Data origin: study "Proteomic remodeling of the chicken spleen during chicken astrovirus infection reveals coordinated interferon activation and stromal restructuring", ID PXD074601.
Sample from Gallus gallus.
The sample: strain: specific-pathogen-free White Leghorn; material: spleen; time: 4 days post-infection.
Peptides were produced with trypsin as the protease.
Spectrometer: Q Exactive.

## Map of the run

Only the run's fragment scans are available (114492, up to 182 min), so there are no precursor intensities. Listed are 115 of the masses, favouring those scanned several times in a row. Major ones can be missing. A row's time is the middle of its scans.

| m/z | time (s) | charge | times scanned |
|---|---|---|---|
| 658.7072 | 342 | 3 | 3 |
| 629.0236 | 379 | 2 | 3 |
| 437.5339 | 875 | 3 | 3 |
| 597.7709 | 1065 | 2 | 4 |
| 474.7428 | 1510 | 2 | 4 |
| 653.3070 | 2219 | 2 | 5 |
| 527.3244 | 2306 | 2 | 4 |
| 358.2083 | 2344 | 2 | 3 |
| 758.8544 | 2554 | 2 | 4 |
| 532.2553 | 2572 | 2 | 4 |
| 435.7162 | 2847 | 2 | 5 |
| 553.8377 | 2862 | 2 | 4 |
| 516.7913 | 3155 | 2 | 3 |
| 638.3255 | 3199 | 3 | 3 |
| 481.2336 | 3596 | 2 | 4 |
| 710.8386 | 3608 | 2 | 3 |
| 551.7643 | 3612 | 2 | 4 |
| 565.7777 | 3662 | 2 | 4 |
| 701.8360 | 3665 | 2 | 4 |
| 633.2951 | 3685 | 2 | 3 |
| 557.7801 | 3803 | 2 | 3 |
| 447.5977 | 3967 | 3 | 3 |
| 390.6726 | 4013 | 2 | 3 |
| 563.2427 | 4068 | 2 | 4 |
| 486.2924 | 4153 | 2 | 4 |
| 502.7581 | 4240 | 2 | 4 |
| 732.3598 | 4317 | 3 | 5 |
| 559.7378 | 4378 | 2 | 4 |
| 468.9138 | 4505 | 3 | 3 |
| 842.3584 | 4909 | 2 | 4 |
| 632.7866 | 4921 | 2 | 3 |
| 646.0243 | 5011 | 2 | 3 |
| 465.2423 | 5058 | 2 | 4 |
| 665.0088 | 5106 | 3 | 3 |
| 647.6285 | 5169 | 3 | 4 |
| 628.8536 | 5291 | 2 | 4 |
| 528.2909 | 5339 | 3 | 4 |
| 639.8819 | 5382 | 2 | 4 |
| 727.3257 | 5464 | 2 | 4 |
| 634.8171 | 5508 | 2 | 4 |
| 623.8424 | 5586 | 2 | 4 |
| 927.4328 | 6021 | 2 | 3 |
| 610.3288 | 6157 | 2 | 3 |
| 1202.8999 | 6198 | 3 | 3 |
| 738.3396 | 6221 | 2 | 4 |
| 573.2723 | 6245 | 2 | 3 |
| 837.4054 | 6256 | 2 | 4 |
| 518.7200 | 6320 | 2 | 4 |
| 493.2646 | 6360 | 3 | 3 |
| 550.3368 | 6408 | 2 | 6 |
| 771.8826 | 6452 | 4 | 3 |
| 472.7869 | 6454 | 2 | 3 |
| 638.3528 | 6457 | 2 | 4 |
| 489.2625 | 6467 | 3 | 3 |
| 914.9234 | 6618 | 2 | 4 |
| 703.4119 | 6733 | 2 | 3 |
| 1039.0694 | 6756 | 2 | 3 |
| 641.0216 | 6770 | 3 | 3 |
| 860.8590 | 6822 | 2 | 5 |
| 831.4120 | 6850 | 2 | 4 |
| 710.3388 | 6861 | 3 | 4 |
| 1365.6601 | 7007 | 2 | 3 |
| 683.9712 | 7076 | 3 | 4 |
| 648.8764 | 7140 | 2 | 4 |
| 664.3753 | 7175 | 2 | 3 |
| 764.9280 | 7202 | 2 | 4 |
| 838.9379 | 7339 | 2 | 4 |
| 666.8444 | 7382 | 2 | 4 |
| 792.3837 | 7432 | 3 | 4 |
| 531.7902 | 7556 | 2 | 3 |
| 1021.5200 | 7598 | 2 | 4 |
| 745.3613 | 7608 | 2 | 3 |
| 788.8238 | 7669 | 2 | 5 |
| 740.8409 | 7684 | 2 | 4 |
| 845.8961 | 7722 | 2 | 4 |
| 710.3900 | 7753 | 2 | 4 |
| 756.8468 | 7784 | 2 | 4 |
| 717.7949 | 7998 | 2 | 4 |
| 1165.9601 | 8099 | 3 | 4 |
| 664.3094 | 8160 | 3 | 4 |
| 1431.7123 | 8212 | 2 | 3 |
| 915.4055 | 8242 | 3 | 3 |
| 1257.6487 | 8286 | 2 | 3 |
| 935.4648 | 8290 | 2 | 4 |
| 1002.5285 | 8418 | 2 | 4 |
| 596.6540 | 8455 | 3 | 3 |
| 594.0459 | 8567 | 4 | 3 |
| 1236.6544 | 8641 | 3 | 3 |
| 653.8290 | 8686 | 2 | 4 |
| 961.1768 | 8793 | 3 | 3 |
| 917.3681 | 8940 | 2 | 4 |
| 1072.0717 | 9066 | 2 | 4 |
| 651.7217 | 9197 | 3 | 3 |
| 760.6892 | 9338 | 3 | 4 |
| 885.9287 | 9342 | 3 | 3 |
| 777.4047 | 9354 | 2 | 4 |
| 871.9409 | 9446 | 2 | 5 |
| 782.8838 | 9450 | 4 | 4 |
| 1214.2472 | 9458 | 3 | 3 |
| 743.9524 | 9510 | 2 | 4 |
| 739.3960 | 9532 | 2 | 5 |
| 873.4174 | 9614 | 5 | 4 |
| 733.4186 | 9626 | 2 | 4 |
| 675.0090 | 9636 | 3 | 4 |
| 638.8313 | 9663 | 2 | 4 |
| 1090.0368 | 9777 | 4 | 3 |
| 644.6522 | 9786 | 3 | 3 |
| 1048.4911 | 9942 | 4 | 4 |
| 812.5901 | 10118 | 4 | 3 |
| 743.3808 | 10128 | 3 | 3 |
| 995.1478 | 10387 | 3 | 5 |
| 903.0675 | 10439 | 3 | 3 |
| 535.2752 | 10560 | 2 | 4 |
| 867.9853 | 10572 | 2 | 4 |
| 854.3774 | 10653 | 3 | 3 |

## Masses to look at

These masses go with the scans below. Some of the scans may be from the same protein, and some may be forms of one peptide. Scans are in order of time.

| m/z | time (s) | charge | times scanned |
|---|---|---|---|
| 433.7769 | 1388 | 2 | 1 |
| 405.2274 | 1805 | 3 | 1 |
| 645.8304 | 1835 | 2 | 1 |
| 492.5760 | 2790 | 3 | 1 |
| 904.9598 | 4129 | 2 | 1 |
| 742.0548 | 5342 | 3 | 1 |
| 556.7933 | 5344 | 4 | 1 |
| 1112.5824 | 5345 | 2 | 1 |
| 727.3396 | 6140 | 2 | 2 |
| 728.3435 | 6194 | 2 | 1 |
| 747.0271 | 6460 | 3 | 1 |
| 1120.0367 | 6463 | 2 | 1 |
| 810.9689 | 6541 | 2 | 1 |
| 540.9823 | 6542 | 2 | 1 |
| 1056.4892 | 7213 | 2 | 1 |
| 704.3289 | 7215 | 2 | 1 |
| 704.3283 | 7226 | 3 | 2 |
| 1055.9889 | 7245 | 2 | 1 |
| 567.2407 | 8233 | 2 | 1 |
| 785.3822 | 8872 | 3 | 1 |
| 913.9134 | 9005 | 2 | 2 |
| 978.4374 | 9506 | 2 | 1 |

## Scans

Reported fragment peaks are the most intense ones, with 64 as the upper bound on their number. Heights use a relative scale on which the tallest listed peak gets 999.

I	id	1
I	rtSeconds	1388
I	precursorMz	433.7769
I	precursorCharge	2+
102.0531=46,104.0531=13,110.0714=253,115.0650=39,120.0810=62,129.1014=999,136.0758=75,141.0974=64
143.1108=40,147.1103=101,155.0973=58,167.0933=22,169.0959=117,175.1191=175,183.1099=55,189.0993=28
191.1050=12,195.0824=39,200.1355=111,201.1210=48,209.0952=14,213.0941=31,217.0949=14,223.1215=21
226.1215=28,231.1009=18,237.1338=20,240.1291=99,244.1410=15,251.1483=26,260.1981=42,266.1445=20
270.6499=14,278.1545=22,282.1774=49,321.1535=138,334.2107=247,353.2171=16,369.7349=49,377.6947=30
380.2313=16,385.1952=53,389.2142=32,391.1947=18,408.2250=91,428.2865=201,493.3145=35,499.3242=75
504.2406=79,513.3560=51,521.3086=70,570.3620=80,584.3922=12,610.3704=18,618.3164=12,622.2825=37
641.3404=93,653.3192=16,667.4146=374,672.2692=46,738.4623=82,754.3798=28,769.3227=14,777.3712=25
Assignment: AKPAAPAIK - firm
Fragment matches:
129.1014: y1-H2O
667.4146: y7
334.2107: y7++
428.2865: y4
147.1103: y1
408.2250: internal-PAAPA
570.3620: y6
499.3242: y5
521.3086: internal-PAAPAI
260.1981: y2
353.2171: internal-APAI

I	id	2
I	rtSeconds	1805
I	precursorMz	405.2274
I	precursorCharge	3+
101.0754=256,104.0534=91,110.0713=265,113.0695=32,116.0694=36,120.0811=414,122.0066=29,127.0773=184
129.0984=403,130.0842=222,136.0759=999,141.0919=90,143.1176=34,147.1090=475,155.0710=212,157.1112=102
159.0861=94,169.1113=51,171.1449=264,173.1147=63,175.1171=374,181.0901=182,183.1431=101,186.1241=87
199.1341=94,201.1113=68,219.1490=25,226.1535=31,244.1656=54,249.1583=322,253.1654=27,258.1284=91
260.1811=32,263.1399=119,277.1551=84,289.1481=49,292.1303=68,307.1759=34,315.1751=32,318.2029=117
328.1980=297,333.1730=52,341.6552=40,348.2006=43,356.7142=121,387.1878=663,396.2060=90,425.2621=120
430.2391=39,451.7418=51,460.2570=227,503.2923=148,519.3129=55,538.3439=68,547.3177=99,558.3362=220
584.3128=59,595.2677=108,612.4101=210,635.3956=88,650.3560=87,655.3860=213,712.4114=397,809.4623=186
Assignment: LYQPGPGTRPK - firm
Fragment matches:
136.0759: immonium Y
712.4114: y7
249.1583: a2
328.1980: y6++
460.2570: y9-H2O++
130.0842: y1-NH3
558.3362: y5
655.3860: y6
809.4623: y8
277.1551: b2
244.1656: y2
315.1751: internal-GTR
226.1535: y2-H2O

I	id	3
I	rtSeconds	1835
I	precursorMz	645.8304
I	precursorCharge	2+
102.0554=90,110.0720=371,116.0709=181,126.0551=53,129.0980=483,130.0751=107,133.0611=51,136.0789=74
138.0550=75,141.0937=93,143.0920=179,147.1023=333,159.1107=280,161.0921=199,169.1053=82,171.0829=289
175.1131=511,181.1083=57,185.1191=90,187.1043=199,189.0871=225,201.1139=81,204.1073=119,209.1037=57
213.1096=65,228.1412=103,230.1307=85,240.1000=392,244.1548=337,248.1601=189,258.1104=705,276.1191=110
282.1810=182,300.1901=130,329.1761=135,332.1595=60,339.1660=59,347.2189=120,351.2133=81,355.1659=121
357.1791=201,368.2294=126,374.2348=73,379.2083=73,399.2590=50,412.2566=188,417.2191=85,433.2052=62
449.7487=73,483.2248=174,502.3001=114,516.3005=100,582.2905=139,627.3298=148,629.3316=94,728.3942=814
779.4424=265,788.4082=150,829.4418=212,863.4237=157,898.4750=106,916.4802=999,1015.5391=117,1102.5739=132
Assignment: STSVSTPEQQVK - firm
Fragment matches:
916.4802: y8
728.3942: y6
258.1104: b3-H2O
189.0871: b2
829.4418: y7
357.1791: b4-H2O
161.0921: a2
582.2905: internal-PEQQV
1102.5739: y10
1015.5391: y9
502.3001: y4
276.1191: b3
102.0554: immonium E

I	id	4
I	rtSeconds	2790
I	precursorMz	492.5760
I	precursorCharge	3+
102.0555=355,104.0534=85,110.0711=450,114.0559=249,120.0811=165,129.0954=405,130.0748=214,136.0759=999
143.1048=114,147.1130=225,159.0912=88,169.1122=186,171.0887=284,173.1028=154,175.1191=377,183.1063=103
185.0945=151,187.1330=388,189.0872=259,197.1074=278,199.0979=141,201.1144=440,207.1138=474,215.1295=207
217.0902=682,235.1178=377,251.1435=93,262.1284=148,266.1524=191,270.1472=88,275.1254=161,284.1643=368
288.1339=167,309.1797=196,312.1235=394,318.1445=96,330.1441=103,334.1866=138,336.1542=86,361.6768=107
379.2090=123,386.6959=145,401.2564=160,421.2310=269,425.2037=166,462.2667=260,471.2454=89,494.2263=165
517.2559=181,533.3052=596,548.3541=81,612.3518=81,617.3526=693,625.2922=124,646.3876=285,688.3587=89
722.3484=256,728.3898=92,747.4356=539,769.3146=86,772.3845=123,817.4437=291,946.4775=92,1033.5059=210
Assignment: [Acetyl]-ATDLSEAEPVHHK - firm
Fragment matches:
617.3526: y5
110.0711: immonium H
102.0555: immonium E
421.2310: y3
114.0559: b1
147.1130: y1
1033.5059: y9
309.1797: y5++
517.2559: y9++
425.2037: b4-H2O
334.1866: internal-PVH
728.3898: y6-H2O
946.4775: y8
471.2454: internal-PVHH

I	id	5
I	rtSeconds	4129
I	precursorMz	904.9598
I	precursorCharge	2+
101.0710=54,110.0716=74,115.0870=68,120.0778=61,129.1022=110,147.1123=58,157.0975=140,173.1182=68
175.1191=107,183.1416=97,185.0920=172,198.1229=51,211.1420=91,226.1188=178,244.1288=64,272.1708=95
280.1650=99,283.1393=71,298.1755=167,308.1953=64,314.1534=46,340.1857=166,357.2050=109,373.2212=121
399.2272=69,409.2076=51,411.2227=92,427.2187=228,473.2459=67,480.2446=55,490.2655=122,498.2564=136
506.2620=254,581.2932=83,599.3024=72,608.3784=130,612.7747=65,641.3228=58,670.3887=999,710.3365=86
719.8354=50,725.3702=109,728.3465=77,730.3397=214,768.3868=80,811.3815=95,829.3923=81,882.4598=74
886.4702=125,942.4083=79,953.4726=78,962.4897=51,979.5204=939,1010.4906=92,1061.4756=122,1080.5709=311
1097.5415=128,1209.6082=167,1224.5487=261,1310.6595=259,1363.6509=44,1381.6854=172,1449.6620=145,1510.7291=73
Assignment: SPLEATETPPDPTVTPR as its M+1 isotope - firm
Fragment matches:
670.3887: y6
979.5204: y9
1080.5709: y10
1310.6595: y12
427.2187: b4
185.0920: b2
1381.6854: y13
298.1755: b3
1209.6082: y11
340.1857: internal-PLE
157.0975: a2
498.2564: b5
490.2655: y9++
373.2212: y3
175.1191: y1
280.1650: b3-H2O
811.3815: b8-H2O
272.1708: y2
411.2227: internal-PLEA
211.1420: internal-PL
710.3365: b7-H2O
581.2932: b6-H2O
829.3923: b8
768.3868: y7-NH3
728.3465: b7
882.4598: y8
1510.7291: y14
599.3024: b6
480.2446: b5-H2O
409.2076: b4-H2O
962.4897: y9-NH3

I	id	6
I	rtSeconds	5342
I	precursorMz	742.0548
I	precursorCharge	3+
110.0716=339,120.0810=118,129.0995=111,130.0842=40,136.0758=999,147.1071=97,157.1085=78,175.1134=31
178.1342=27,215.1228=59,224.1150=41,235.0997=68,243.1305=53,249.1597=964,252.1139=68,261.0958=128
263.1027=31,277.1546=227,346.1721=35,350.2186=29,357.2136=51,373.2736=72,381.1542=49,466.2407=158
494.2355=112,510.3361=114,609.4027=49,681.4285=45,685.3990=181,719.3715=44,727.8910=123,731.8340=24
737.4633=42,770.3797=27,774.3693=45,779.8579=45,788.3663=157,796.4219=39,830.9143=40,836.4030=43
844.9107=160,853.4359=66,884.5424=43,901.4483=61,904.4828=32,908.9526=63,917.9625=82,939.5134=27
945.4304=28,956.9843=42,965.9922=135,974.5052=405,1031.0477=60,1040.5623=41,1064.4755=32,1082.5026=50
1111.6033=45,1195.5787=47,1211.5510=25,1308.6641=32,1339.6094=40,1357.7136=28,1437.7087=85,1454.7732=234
Assignment: YILENHPGTNSNFQVHLLK - firm
Fragment matches:
136.0758: immonium Y
249.1597: a2
974.5052: y17++
110.0716: immonium H
1454.7732: y13
277.1546: b2
965.9922: y17-NH3++
727.8910: y13++
120.0810: immonium F
510.3361: y4
494.2355: internal-LENH
917.9625: y16++
373.2736: y3
853.4359: y15++
908.9526: y16-H2O++
1031.0477: y18++
609.4027: y5
381.1542: internal-ENH
719.3715: y13-NH3++
884.5424: y7
737.4633: y6
130.0842: y1-NH3
796.4219: y14++
350.2186: internal-VHL
1357.7136: y12
770.3797: b6
Likely co-fragmented peptide: MEIATEEPLNPIK [z=2] - y6 681.4285, y8 939.5134, y9 1040.5623, y10 1111.6033

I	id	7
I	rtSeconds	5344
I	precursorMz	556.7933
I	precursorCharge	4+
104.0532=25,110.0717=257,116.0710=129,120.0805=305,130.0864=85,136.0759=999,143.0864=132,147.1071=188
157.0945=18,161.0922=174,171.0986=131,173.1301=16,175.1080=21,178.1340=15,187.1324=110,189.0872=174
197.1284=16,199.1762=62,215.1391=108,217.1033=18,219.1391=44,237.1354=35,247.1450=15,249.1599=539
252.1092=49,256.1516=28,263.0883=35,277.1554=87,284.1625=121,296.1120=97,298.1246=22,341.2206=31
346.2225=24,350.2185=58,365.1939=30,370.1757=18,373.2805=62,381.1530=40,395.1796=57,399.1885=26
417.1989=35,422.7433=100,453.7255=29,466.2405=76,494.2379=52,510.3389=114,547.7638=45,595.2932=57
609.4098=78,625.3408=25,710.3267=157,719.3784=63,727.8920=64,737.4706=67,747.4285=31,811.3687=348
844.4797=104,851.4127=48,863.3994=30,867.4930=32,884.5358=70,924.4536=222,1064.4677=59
The same neutral mass as scan 6, in a different charge state and at about the same time. Recurring here: scan 6's b2, y3, y4, y5, y6, y7 and y13++.
Assignment: YILENHPGTNSNFQVHLLK - good
Fragment matches:
136.0759: immonium Y
249.1599: a2
120.0805: immonium F
110.0717: immonium H
924.4536: b8
510.3389: y4
277.1554: b2
130.0864: y1-NH3
609.4098: y5
884.5358: y7
737.4706: y6
727.8920: y13++
719.3784: y13-NH3++
373.2805: y3
350.2185: internal-VHL
494.2379: internal-LENH
252.1092: internal-NH
381.1530: internal-ENH
237.1354: internal-VH
365.1939: internal-QVH
453.7255: b8-H2O++
Likely co-fragmented peptide: STLTDSLVC[Methylthio]K [z=2] - b2 189.0872, y2 296.1120, y3 395.1796, y5 595.2932, y6 710.3267, y7 811.3687

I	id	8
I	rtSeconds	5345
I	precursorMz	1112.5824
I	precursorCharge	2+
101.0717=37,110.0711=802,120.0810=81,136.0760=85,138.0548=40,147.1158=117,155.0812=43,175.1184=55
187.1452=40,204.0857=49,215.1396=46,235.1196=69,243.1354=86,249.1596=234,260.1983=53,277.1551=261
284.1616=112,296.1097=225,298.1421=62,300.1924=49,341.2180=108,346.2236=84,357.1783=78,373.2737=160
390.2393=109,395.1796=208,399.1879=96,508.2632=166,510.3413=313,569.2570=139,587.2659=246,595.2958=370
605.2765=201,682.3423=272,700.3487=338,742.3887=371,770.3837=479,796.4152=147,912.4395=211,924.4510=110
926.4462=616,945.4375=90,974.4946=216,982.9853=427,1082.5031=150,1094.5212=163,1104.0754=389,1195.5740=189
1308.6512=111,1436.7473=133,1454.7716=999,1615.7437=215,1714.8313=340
Same neutral mass as scan 7, at another charge and at about the same time. Shared peaks include that scan's b2, b8, y3 and y4.
Assignment: YILENHPGTNSNFQVHLLK - firm
Fragment matches:
1454.7716: y13
110.0711: immonium H
926.4462: b16++
770.3837: b6
982.9853: b17++
1104.0754: parent-NH3++
742.3887: a6
1714.8313: b15
510.3413: y4
277.1551: b2
249.1596: a2
974.4946: y17++
1615.7437: b14
605.2765: b11-NH3++
373.2737: y3
796.4152: y14++
1436.7473: y13-H2O
924.4510: b8
390.2393: b3
243.1354: internal-LE
136.0760: immonium Y
120.0810: immonium F
357.1783: internal-LEN
235.1196: internal-HP
260.1983: y2
215.1396: internal-LE-CO
155.0812: internal-PG
101.0717: immonium Q

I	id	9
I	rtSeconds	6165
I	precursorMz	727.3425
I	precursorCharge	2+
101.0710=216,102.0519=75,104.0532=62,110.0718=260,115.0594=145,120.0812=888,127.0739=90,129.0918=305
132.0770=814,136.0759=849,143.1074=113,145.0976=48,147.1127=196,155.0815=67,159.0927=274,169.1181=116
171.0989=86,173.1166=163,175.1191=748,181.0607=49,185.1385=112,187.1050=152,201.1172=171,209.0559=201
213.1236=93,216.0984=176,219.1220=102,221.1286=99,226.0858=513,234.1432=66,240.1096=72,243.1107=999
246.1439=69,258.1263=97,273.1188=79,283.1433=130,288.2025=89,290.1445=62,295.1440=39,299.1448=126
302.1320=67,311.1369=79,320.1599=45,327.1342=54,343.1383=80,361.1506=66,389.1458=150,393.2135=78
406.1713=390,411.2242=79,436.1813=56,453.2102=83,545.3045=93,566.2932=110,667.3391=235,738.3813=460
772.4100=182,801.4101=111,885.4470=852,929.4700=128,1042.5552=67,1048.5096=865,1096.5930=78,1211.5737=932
Assignment: NQYYFATLYDR - firm
Fragment matches:
243.1107: b2
1211.5737: y9
120.0812: immonium F
1048.5096: y8
885.4470: y7
136.0759: immonium Y
175.1191: y1
226.0858: b2-NH3
738.3813: y6
406.1713: b3
667.3391: y5
101.0710: immonium Q
389.1458: b3-NH3
283.1433: internal-YF-CO
566.2932: y4
453.2102: y3
311.1369: internal-YF
273.1188: y2-NH3
290.1445: y2
436.1813: y3-NH3
327.1342: internal-YY
320.1599: internal-FAT

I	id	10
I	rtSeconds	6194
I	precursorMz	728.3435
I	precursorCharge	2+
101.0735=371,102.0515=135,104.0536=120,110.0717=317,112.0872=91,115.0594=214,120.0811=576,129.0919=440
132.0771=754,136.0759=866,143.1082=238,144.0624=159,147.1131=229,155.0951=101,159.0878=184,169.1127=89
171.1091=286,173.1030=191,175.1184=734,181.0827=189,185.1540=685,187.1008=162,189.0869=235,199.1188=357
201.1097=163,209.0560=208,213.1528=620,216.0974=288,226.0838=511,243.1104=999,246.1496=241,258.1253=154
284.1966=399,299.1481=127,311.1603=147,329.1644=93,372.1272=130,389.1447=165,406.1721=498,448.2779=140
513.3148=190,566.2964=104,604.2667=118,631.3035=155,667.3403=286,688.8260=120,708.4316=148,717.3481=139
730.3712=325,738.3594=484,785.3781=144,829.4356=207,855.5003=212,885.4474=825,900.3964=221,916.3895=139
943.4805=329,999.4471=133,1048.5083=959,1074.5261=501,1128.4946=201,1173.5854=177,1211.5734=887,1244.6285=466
Assignment: NQYYFATLYDR as its M+2 isotope - firm
Fragment matches:
243.1104: b2
1048.5083: y8
1211.5734: y9
136.0759: immonium Y
885.4474: y7
175.1184: y1
120.0811: immonium F
226.0838: b2-NH3
406.1721: b3
667.3403: y5
389.1447: b3-NH3
566.2964: y4
112.0872: immonium R-NH3

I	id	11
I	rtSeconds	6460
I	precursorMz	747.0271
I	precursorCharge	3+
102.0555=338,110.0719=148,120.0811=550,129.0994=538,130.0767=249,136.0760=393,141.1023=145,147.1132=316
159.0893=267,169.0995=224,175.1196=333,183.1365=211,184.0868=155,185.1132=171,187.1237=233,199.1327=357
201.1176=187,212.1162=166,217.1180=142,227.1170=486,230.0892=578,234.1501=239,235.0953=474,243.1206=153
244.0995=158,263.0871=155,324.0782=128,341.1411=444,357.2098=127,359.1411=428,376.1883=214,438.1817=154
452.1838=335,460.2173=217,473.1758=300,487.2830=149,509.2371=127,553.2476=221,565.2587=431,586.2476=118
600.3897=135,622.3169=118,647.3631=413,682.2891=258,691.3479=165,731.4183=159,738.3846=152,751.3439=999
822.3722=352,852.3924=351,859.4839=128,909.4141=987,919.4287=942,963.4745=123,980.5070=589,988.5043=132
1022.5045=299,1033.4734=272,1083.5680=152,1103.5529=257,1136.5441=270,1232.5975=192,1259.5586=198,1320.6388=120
Assignment: KTPPNEALEPENPAWIC[Methylthio]QR - good
Fragment matches:
751.3439: y5
919.4287: y7
980.5070: b9
565.2587: y4
822.3722: y6
102.0555: immonium E
175.1196: y1
1033.4734: y8
159.0893: immonium W
460.2173: y7++
1259.5586: y10
738.3846: b7
509.2371: internal-PPNEA
963.4745: b9-NH3
1320.6388: b12
622.3169: internal-PPNEAL

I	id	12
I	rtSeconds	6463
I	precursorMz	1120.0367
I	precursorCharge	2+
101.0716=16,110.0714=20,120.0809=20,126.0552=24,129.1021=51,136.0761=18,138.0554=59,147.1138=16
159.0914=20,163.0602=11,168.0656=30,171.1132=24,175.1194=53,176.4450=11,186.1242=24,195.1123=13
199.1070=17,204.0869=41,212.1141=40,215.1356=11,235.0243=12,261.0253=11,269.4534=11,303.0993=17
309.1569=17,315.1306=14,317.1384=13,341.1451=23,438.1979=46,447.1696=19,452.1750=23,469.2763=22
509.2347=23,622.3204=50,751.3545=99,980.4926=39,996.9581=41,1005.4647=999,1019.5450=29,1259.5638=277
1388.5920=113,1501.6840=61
Same neutral mass as scan 11, in a different charge state and at about the same time. The peaks in common include scan 11's b9, y1 and y10.
Assignment: KTPPNEALEPENPAWIC[Methylthio]QR - good
Fragment matches:
1005.4647: y17++
1259.5638: y10
1388.5920: y11
751.3545: y12++
1501.6840: y12
175.1194: y1
622.3204: internal-PPNEAL
438.1979: internal-PPNE
996.9581: y17-NH3++
980.4926: b9
171.1132: internal-TP-CO
341.1451: internal-PNE
452.1750: y3
509.2347: internal-PPNEA
159.0914: immonium W
309.1569: internal-PPN
199.1070: internal-TP
101.0716: immonium Q
315.1306: internal-NEA
195.1123: internal-PP

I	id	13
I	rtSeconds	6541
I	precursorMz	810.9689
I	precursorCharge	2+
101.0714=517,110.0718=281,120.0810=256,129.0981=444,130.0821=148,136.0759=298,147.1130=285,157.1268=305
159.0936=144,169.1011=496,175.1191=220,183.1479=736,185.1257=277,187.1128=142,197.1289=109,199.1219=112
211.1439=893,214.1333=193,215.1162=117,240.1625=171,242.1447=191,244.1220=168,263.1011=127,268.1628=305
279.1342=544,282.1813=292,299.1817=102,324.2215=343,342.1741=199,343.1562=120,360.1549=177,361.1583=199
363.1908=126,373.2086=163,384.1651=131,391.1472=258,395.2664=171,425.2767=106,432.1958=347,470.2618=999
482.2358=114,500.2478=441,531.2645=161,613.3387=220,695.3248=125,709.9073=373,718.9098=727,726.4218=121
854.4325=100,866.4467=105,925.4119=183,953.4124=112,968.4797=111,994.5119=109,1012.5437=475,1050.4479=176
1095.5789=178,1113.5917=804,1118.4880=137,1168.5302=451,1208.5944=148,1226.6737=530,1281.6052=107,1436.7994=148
Assignment: ALPLLTGTQLIHTDK - firm
Fragment matches:
1113.5917: y10
718.9098: y13++
1226.6737: y11
101.0714: immonium Q
1012.5437: y9
500.2478: y4
709.9073: y13-H2O++
282.1813: b3
147.1130: y1
110.0718: immonium H
185.1257: b2
1095.5789: y10-H2O
395.2664: b4
373.2086: internal-LTGT
1436.7994: y13
363.1908: y3
726.4218: y6
482.2358: y4-H2O
425.2767: internal-PLLT

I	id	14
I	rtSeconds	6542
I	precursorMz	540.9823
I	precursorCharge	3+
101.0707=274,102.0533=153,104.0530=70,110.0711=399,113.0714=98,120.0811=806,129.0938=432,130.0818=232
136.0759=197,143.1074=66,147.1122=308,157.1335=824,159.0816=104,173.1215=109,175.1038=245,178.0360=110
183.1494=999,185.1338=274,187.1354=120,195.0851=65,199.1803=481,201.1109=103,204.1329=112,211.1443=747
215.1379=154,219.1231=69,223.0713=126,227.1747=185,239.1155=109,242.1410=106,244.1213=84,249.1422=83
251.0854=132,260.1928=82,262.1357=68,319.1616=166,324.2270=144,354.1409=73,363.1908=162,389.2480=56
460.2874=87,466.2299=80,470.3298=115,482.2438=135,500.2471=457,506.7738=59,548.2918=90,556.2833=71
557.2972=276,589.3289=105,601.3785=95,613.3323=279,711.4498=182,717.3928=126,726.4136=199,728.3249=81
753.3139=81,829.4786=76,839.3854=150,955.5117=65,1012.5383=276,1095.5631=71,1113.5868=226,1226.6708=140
Same neutral mass as scan 13, at another charge and at about the same time. The peaks in common include scan 13's y1, y3, y4, y6, y9, y10 and y11.
Assignment: ALPLLTGTQLIHTDK - firm
Fragment matches:
157.1335: a2
500.2471: y4
110.0711: immonium H
147.1122: y1
613.3323: y5
1012.5383: y9
557.2972: y10++
101.0707: immonium Q
1113.5868: y10
726.4136: y6
363.1908: y3
324.2270: internal-LPL
1226.6708: y11
548.2918: y10-H2O++
354.1409: internal-HTD
262.1357: y2
955.5117: y8
506.7738: y9++

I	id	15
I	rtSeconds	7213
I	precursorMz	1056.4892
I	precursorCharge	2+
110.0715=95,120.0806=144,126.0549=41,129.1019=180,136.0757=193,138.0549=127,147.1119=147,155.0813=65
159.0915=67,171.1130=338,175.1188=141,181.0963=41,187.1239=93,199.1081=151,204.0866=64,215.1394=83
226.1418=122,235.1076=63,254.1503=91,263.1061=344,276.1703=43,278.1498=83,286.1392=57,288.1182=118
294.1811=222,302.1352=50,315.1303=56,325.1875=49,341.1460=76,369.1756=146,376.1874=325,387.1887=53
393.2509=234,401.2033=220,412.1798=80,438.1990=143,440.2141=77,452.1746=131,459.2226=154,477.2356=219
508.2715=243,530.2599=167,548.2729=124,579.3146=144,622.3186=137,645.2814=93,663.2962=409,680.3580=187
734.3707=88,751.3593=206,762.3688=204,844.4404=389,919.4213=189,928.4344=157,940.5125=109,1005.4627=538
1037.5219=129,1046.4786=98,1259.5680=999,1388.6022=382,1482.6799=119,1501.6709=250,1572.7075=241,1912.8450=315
Assignment: TPPNEALEPENPAWIC[Methylthio]QR as its M+1 isotope - firm
Fragment matches:
1259.5680: y10
1005.4627: y17++
1388.6022: y11
171.1130: a2
1912.8450: y16
1501.6709: y12
1572.7075: y13
751.3593: y12++
919.4213: y7
199.1081: b2
438.1990: internal-PPNE
175.1188: y1
622.3186: internal-PPNEAL
452.1746: y3
278.1498: b3-H2O
412.1798: internal-PNEA
341.1460: internal-PNE
159.0915: immonium W
315.1303: internal-NEA
181.0963: b2-H2O

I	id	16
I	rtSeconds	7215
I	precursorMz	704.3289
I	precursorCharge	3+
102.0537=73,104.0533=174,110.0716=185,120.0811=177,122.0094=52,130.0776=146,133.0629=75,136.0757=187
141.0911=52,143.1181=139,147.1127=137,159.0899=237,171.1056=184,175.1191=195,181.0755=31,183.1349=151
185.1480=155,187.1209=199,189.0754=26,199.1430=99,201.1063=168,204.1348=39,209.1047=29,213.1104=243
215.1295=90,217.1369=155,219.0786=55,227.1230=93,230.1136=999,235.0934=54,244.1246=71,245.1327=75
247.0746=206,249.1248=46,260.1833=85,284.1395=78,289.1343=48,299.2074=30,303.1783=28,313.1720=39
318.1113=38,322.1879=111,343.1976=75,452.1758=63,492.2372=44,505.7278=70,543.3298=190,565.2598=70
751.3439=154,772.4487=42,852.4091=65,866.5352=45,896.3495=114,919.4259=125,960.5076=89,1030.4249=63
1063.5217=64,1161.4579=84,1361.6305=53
Compared with scan 12, the neutral mass is about 128.09 Da lighter. The peaks in common include scan 12's y1 and y3. Shifted by that mass: scan 12's b9 to 852.4091 (b8 here).
Assignment: TPPNEALEPENPAWIC[Methylthio]QR - good
Fragment matches:
159.0899: immonium W
175.1191: y1
751.3439: y5
919.4259: y7
102.0537: immonium E
565.2598: y4
852.4091: b8
452.1758: y3
303.1783: y2

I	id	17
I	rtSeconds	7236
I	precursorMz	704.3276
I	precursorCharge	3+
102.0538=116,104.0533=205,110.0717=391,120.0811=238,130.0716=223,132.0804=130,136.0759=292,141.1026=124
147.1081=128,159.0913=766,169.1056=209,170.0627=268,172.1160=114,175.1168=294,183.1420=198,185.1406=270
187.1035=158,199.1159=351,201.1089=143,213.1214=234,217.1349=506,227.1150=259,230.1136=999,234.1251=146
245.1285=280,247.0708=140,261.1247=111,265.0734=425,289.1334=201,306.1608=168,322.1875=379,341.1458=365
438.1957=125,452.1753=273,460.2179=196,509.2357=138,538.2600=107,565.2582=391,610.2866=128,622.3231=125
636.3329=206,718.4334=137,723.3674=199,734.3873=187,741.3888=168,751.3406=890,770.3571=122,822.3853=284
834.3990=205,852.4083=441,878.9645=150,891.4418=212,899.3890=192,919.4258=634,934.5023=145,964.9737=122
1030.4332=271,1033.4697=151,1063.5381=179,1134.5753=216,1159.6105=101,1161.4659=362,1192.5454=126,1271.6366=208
Same precursor as scan 16 and at about the same time. Recurring here: that scan's b8, y1, y3, y4, y5 and y7.
Assignment: TPPNEALEPENPAWIC[Methylthio]QR - firm
Fragment matches:
751.3406: y5
159.0913: immonium W
919.4258: y7
852.4083: b8
565.2582: y4
341.1458: internal-PNE
175.1168: y1
822.3853: y6
452.1753: y3
834.3990: b8-H2O
723.3674: b7
460.2179: y7++
1033.4697: y8
509.2357: internal-PPNEA
610.2866: b6
1192.5454: b11
622.3231: internal-PPNEAL
438.1957: internal-PPNE
102.0538: immonium E

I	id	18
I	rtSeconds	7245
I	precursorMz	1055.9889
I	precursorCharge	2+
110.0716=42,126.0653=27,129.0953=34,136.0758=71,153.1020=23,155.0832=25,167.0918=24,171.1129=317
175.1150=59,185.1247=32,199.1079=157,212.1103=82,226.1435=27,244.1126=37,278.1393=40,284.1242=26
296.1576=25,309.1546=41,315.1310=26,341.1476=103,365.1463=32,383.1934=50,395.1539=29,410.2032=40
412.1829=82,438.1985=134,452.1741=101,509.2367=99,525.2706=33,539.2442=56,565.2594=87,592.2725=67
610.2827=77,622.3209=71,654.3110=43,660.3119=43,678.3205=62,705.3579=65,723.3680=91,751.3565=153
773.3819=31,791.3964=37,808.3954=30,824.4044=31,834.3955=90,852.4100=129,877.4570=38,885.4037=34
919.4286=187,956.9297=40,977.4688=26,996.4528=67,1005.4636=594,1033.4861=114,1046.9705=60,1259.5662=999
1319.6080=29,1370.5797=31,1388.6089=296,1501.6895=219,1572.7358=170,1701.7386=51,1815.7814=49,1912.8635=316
Same neutral mass as scan 16, at another charge. Recurring here: that scan's b8, y3, y4 and y7.
Assignment: TPPNEALEPENPAWIC[Methylthio]QR - firm
Fragment matches:
1259.5662: y10
1005.4636: y17++
171.1129: a2
1912.8635: y16
1388.6089: y11
1501.6895: y12
919.4286: y7
1572.7358: y13
199.1079: b2
751.3565: y12++
438.1985: internal-PPNE
852.4100: b8
341.1476: internal-PNE
452.1741: y3
509.2367: internal-PPNEA
723.3680: b7
834.3955: b8-H2O
565.2594: y4
412.1829: internal-PNEA
610.2827: b6
622.3209: internal-PPNEAL
592.2725: b6-H2O
996.4528: y17-H2O++
705.3579: b7-H2O
1046.9705: parent-H2O++
539.2442: b5
654.3110: internal-PNEALE
309.1546: internal-PPN
410.2032: b4
956.9297: y16++
525.2706: internal-PNEAL
315.1310: internal-NEA
296.1576: b3

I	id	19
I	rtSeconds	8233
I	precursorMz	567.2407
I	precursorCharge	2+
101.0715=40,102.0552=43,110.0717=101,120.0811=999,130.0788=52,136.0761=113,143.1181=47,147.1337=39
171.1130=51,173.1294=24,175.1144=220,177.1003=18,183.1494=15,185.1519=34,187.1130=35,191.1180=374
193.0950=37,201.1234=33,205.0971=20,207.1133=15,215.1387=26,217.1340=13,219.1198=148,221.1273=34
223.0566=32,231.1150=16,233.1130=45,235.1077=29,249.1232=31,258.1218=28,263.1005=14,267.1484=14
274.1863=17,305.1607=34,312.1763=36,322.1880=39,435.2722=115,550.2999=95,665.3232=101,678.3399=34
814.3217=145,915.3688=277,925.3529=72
Assignment: AFTC[Methylthio]DDLFR - firm
Fragment matches:
120.0811: immonium F
191.1180: a2
915.3688: y7
814.3217: y6
435.2722: y3
665.3232: y5
550.2999: y4
322.1880: y2
221.1273: internal-FT-CO
305.1607: y2-NH3
249.1232: internal-FT
231.1150: internal-FT-H2O

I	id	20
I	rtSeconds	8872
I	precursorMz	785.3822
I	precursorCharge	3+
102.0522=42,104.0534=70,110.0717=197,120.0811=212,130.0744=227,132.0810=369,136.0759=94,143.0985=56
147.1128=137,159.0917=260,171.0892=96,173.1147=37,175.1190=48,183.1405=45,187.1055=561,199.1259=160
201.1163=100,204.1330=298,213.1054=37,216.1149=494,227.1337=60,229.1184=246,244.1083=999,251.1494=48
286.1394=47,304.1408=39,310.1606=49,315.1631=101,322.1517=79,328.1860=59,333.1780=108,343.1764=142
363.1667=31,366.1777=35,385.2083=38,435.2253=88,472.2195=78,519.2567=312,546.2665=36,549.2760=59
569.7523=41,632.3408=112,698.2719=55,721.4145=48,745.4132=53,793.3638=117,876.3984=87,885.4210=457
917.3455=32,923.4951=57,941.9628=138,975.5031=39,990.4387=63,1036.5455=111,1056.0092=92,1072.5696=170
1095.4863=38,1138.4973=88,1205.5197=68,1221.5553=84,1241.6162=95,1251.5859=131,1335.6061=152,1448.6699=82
Assignment: GWVEIPSHLNC[Methylthio]PTELIWEGK - firm
Fragment matches:
244.1083: b2
187.1055: y2-NH3
216.1149: a2
885.4210: y15++
519.2567: y4
204.1330: y2
159.0917: immonium W
229.1184: internal-VE
110.0717: immonium H
1072.5696: y9
1335.6061: y11
343.1764: b3
941.9628: y16++
147.1128: y1
632.3408: y5
333.1780: y3
315.1631: y3-H2O
1056.0092: y18++
1221.5553: y10
322.1517: internal-PSH
472.2195: b4
549.2760: internal-PSHLN
698.2719: internal-PSHLNC[Methylthio]
251.1494: internal-HL
975.5031: y8
304.1408: internal-PSH-H2O

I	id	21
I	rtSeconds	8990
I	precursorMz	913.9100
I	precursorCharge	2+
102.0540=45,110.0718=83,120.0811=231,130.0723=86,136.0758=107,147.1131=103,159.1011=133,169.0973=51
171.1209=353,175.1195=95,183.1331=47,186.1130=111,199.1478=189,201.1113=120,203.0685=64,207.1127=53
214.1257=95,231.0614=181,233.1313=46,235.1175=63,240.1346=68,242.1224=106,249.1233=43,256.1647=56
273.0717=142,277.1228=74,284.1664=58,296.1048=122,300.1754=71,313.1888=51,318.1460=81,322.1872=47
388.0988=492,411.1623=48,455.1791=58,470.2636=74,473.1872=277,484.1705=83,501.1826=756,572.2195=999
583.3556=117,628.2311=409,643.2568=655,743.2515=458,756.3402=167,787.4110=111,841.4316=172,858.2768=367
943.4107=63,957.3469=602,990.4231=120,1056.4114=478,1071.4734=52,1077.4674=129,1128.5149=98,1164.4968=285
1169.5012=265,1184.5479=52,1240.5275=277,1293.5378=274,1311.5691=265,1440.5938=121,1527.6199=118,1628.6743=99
Assignment: VVTSFESSC[Methylthio]PQFFFR - good
Fragment matches:
1164.4968: y9
1293.5378: y10
120.0811: immonium F
199.1478: b2
841.4316: y6
1077.4674: y8
1440.5938: y11
990.4231: y7
1527.6199: y12
1628.6743: y13
175.1195: y1
322.1872: y2
102.0540: immonium E

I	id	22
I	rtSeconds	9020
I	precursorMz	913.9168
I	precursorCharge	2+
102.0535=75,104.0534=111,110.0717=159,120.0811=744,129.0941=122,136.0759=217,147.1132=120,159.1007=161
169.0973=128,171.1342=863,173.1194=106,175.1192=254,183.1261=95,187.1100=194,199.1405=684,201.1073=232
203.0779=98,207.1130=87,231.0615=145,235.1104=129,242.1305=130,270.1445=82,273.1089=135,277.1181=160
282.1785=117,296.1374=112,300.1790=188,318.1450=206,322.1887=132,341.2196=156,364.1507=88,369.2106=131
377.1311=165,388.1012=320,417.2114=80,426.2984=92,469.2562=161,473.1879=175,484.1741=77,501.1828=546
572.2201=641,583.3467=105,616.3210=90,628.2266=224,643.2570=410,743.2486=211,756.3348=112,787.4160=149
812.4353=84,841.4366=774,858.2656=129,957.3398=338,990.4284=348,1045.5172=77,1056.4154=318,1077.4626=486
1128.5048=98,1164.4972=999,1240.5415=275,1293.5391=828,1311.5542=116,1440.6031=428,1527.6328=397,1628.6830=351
The same precursor as scan 21. Recurring here: that scan's y6, y7, y8, y9, y10, y11, y12 and y13.
Assignment: VVTSFESSC[Methylthio]PQFFFR - firm
Fragment matches:
1164.4972: y9
1293.5391: y10
841.4366: y6
120.0811: immonium F
199.1405: b2
1077.4626: y8
1440.6031: y11
1527.6328: y12
1628.6830: y13
990.4284: y7
175.1192: y1
469.2562: y3
277.1181: internal-FE
322.1887: y2
369.2106: b4-H2O
282.1785: b3-H2O
616.3210: y4
364.1507: internal-SFE
102.0535: immonium E

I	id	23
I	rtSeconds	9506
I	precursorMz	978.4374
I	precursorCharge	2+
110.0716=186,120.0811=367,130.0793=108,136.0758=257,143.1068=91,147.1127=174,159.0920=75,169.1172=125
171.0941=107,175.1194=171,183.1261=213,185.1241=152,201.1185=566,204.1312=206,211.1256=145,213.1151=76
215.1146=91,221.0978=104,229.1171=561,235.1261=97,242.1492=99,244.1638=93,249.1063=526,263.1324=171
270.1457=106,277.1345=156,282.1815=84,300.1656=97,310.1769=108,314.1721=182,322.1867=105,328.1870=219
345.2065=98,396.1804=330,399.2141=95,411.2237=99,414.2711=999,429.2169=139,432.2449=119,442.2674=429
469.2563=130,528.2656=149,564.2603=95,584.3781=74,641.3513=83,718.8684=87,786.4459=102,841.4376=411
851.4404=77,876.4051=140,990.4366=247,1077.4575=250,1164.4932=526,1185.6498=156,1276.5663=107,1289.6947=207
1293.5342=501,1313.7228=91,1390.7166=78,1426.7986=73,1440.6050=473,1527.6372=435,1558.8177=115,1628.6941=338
Relative to scan 22, the neutral mass is about 129.04 Da heavier. The peaks in common include scan 22's y6, y7, y8, y9, y10, y11, y12 and y13. Shifted by that mass: that scan's b2 to 328.1870 (b3 here).
Assignment: EVVTSFESSC[Methylthio]PQFFFR - firm
Fragment matches:
229.1171: b2
1164.4932: y9
1293.5342: y10
1440.6050: y11
1527.6372: y12
841.4376: y6
120.0811: immonium F
1628.6941: y13
1077.4575: y8
990.4366: y7
328.1870: b3
175.1194: y1
469.2563: y3
310.1769: b3-H2O
322.1867: y2
411.2237: b4-H2O

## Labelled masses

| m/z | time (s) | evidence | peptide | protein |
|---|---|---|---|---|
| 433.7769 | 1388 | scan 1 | AKPAAPAIK | HP1BP3 |
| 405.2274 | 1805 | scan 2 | LYQPGPGTRPK | K123 |
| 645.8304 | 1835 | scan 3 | STSVSTPEQQVK | HP1BP3 |
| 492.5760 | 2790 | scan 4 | [Acetyl]-ATDLSEAEPVHHK | HP1BP3 |
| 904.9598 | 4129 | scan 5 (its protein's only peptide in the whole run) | SPLEATETPPDPTVTPR as its M+1 isotope | DHDH (rests on one peptide) |
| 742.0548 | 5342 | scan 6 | YILENHPGTNSNFQVHLLK | HP1BP3 |
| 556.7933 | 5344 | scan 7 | YILENHPGTNSNFQVHLLK | HP1BP3 |
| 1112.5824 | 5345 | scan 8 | YILENHPGTNSNFQVHLLK | HP1BP3 |
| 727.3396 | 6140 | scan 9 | NQYYFATLYDR | K123 |
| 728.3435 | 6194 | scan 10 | NQYYFATLYDR as its M+2 isotope | K123 |
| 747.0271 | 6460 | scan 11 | KTPPNEALEPENPAWIC[Methylthio]QR | K123 |
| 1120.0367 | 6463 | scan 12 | KTPPNEALEPENPAWIC[Methylthio]QR | K123 |
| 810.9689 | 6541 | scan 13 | ALPLLTGTQLIHTDK | HP1BP3 |
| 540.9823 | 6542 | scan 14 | ALPLLTGTQLIHTDK | HP1BP3 |
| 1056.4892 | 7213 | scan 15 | TPPNEALEPENPAWIC[Methylthio]QR as its M+1 isotope | K123 |
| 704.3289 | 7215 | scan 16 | TPPNEALEPENPAWIC[Methylthio]QR | K123 |
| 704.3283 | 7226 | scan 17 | TPPNEALEPENPAWIC[Methylthio]QR | K123 |
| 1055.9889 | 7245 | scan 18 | TPPNEALEPENPAWIC[Methylthio]QR | K123 |
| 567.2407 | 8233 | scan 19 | AFTC[Methylthio]DDLFR | NAA20 |
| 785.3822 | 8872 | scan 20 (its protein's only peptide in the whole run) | GWVEIPSHLNC[Methylthio]PTELIWEGK | DHDH (rests on one peptide) |
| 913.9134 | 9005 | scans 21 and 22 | VVTSFESSC[Methylthio]PQFFFR | K123 |
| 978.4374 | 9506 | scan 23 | EVVTSFESSC[Methylthio]PQFFFR | K123 |

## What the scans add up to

- Scans 1, 3, 4, 6, 7, 8, 13 and 14: 5 peptides of Heterochromatin protein 1-binding protein 3 (HP1BP3, Q5ZM33). These scans cover residues 2-29, 248-259, 368-386 and 514-522 of its 559 residues.
- Scans 2, 9, 10, 11, 12, 15, 16, 17, 18, 21, 22 and 23: 6 peptides of Endonuclease domain containing 1 (K123, A0A8V0XPK6). These scans cover residues 34-68, 71-81 and 92-102 of its 290 residues.
- Scans 5 and 20: 2 peptides of Trans-1,2-dihydrobenzene-1,2-diol dehydrogenase (DHDH, A0A8V0XM79). These scans cover residues 31-47 and 305-324 of its 395 residues.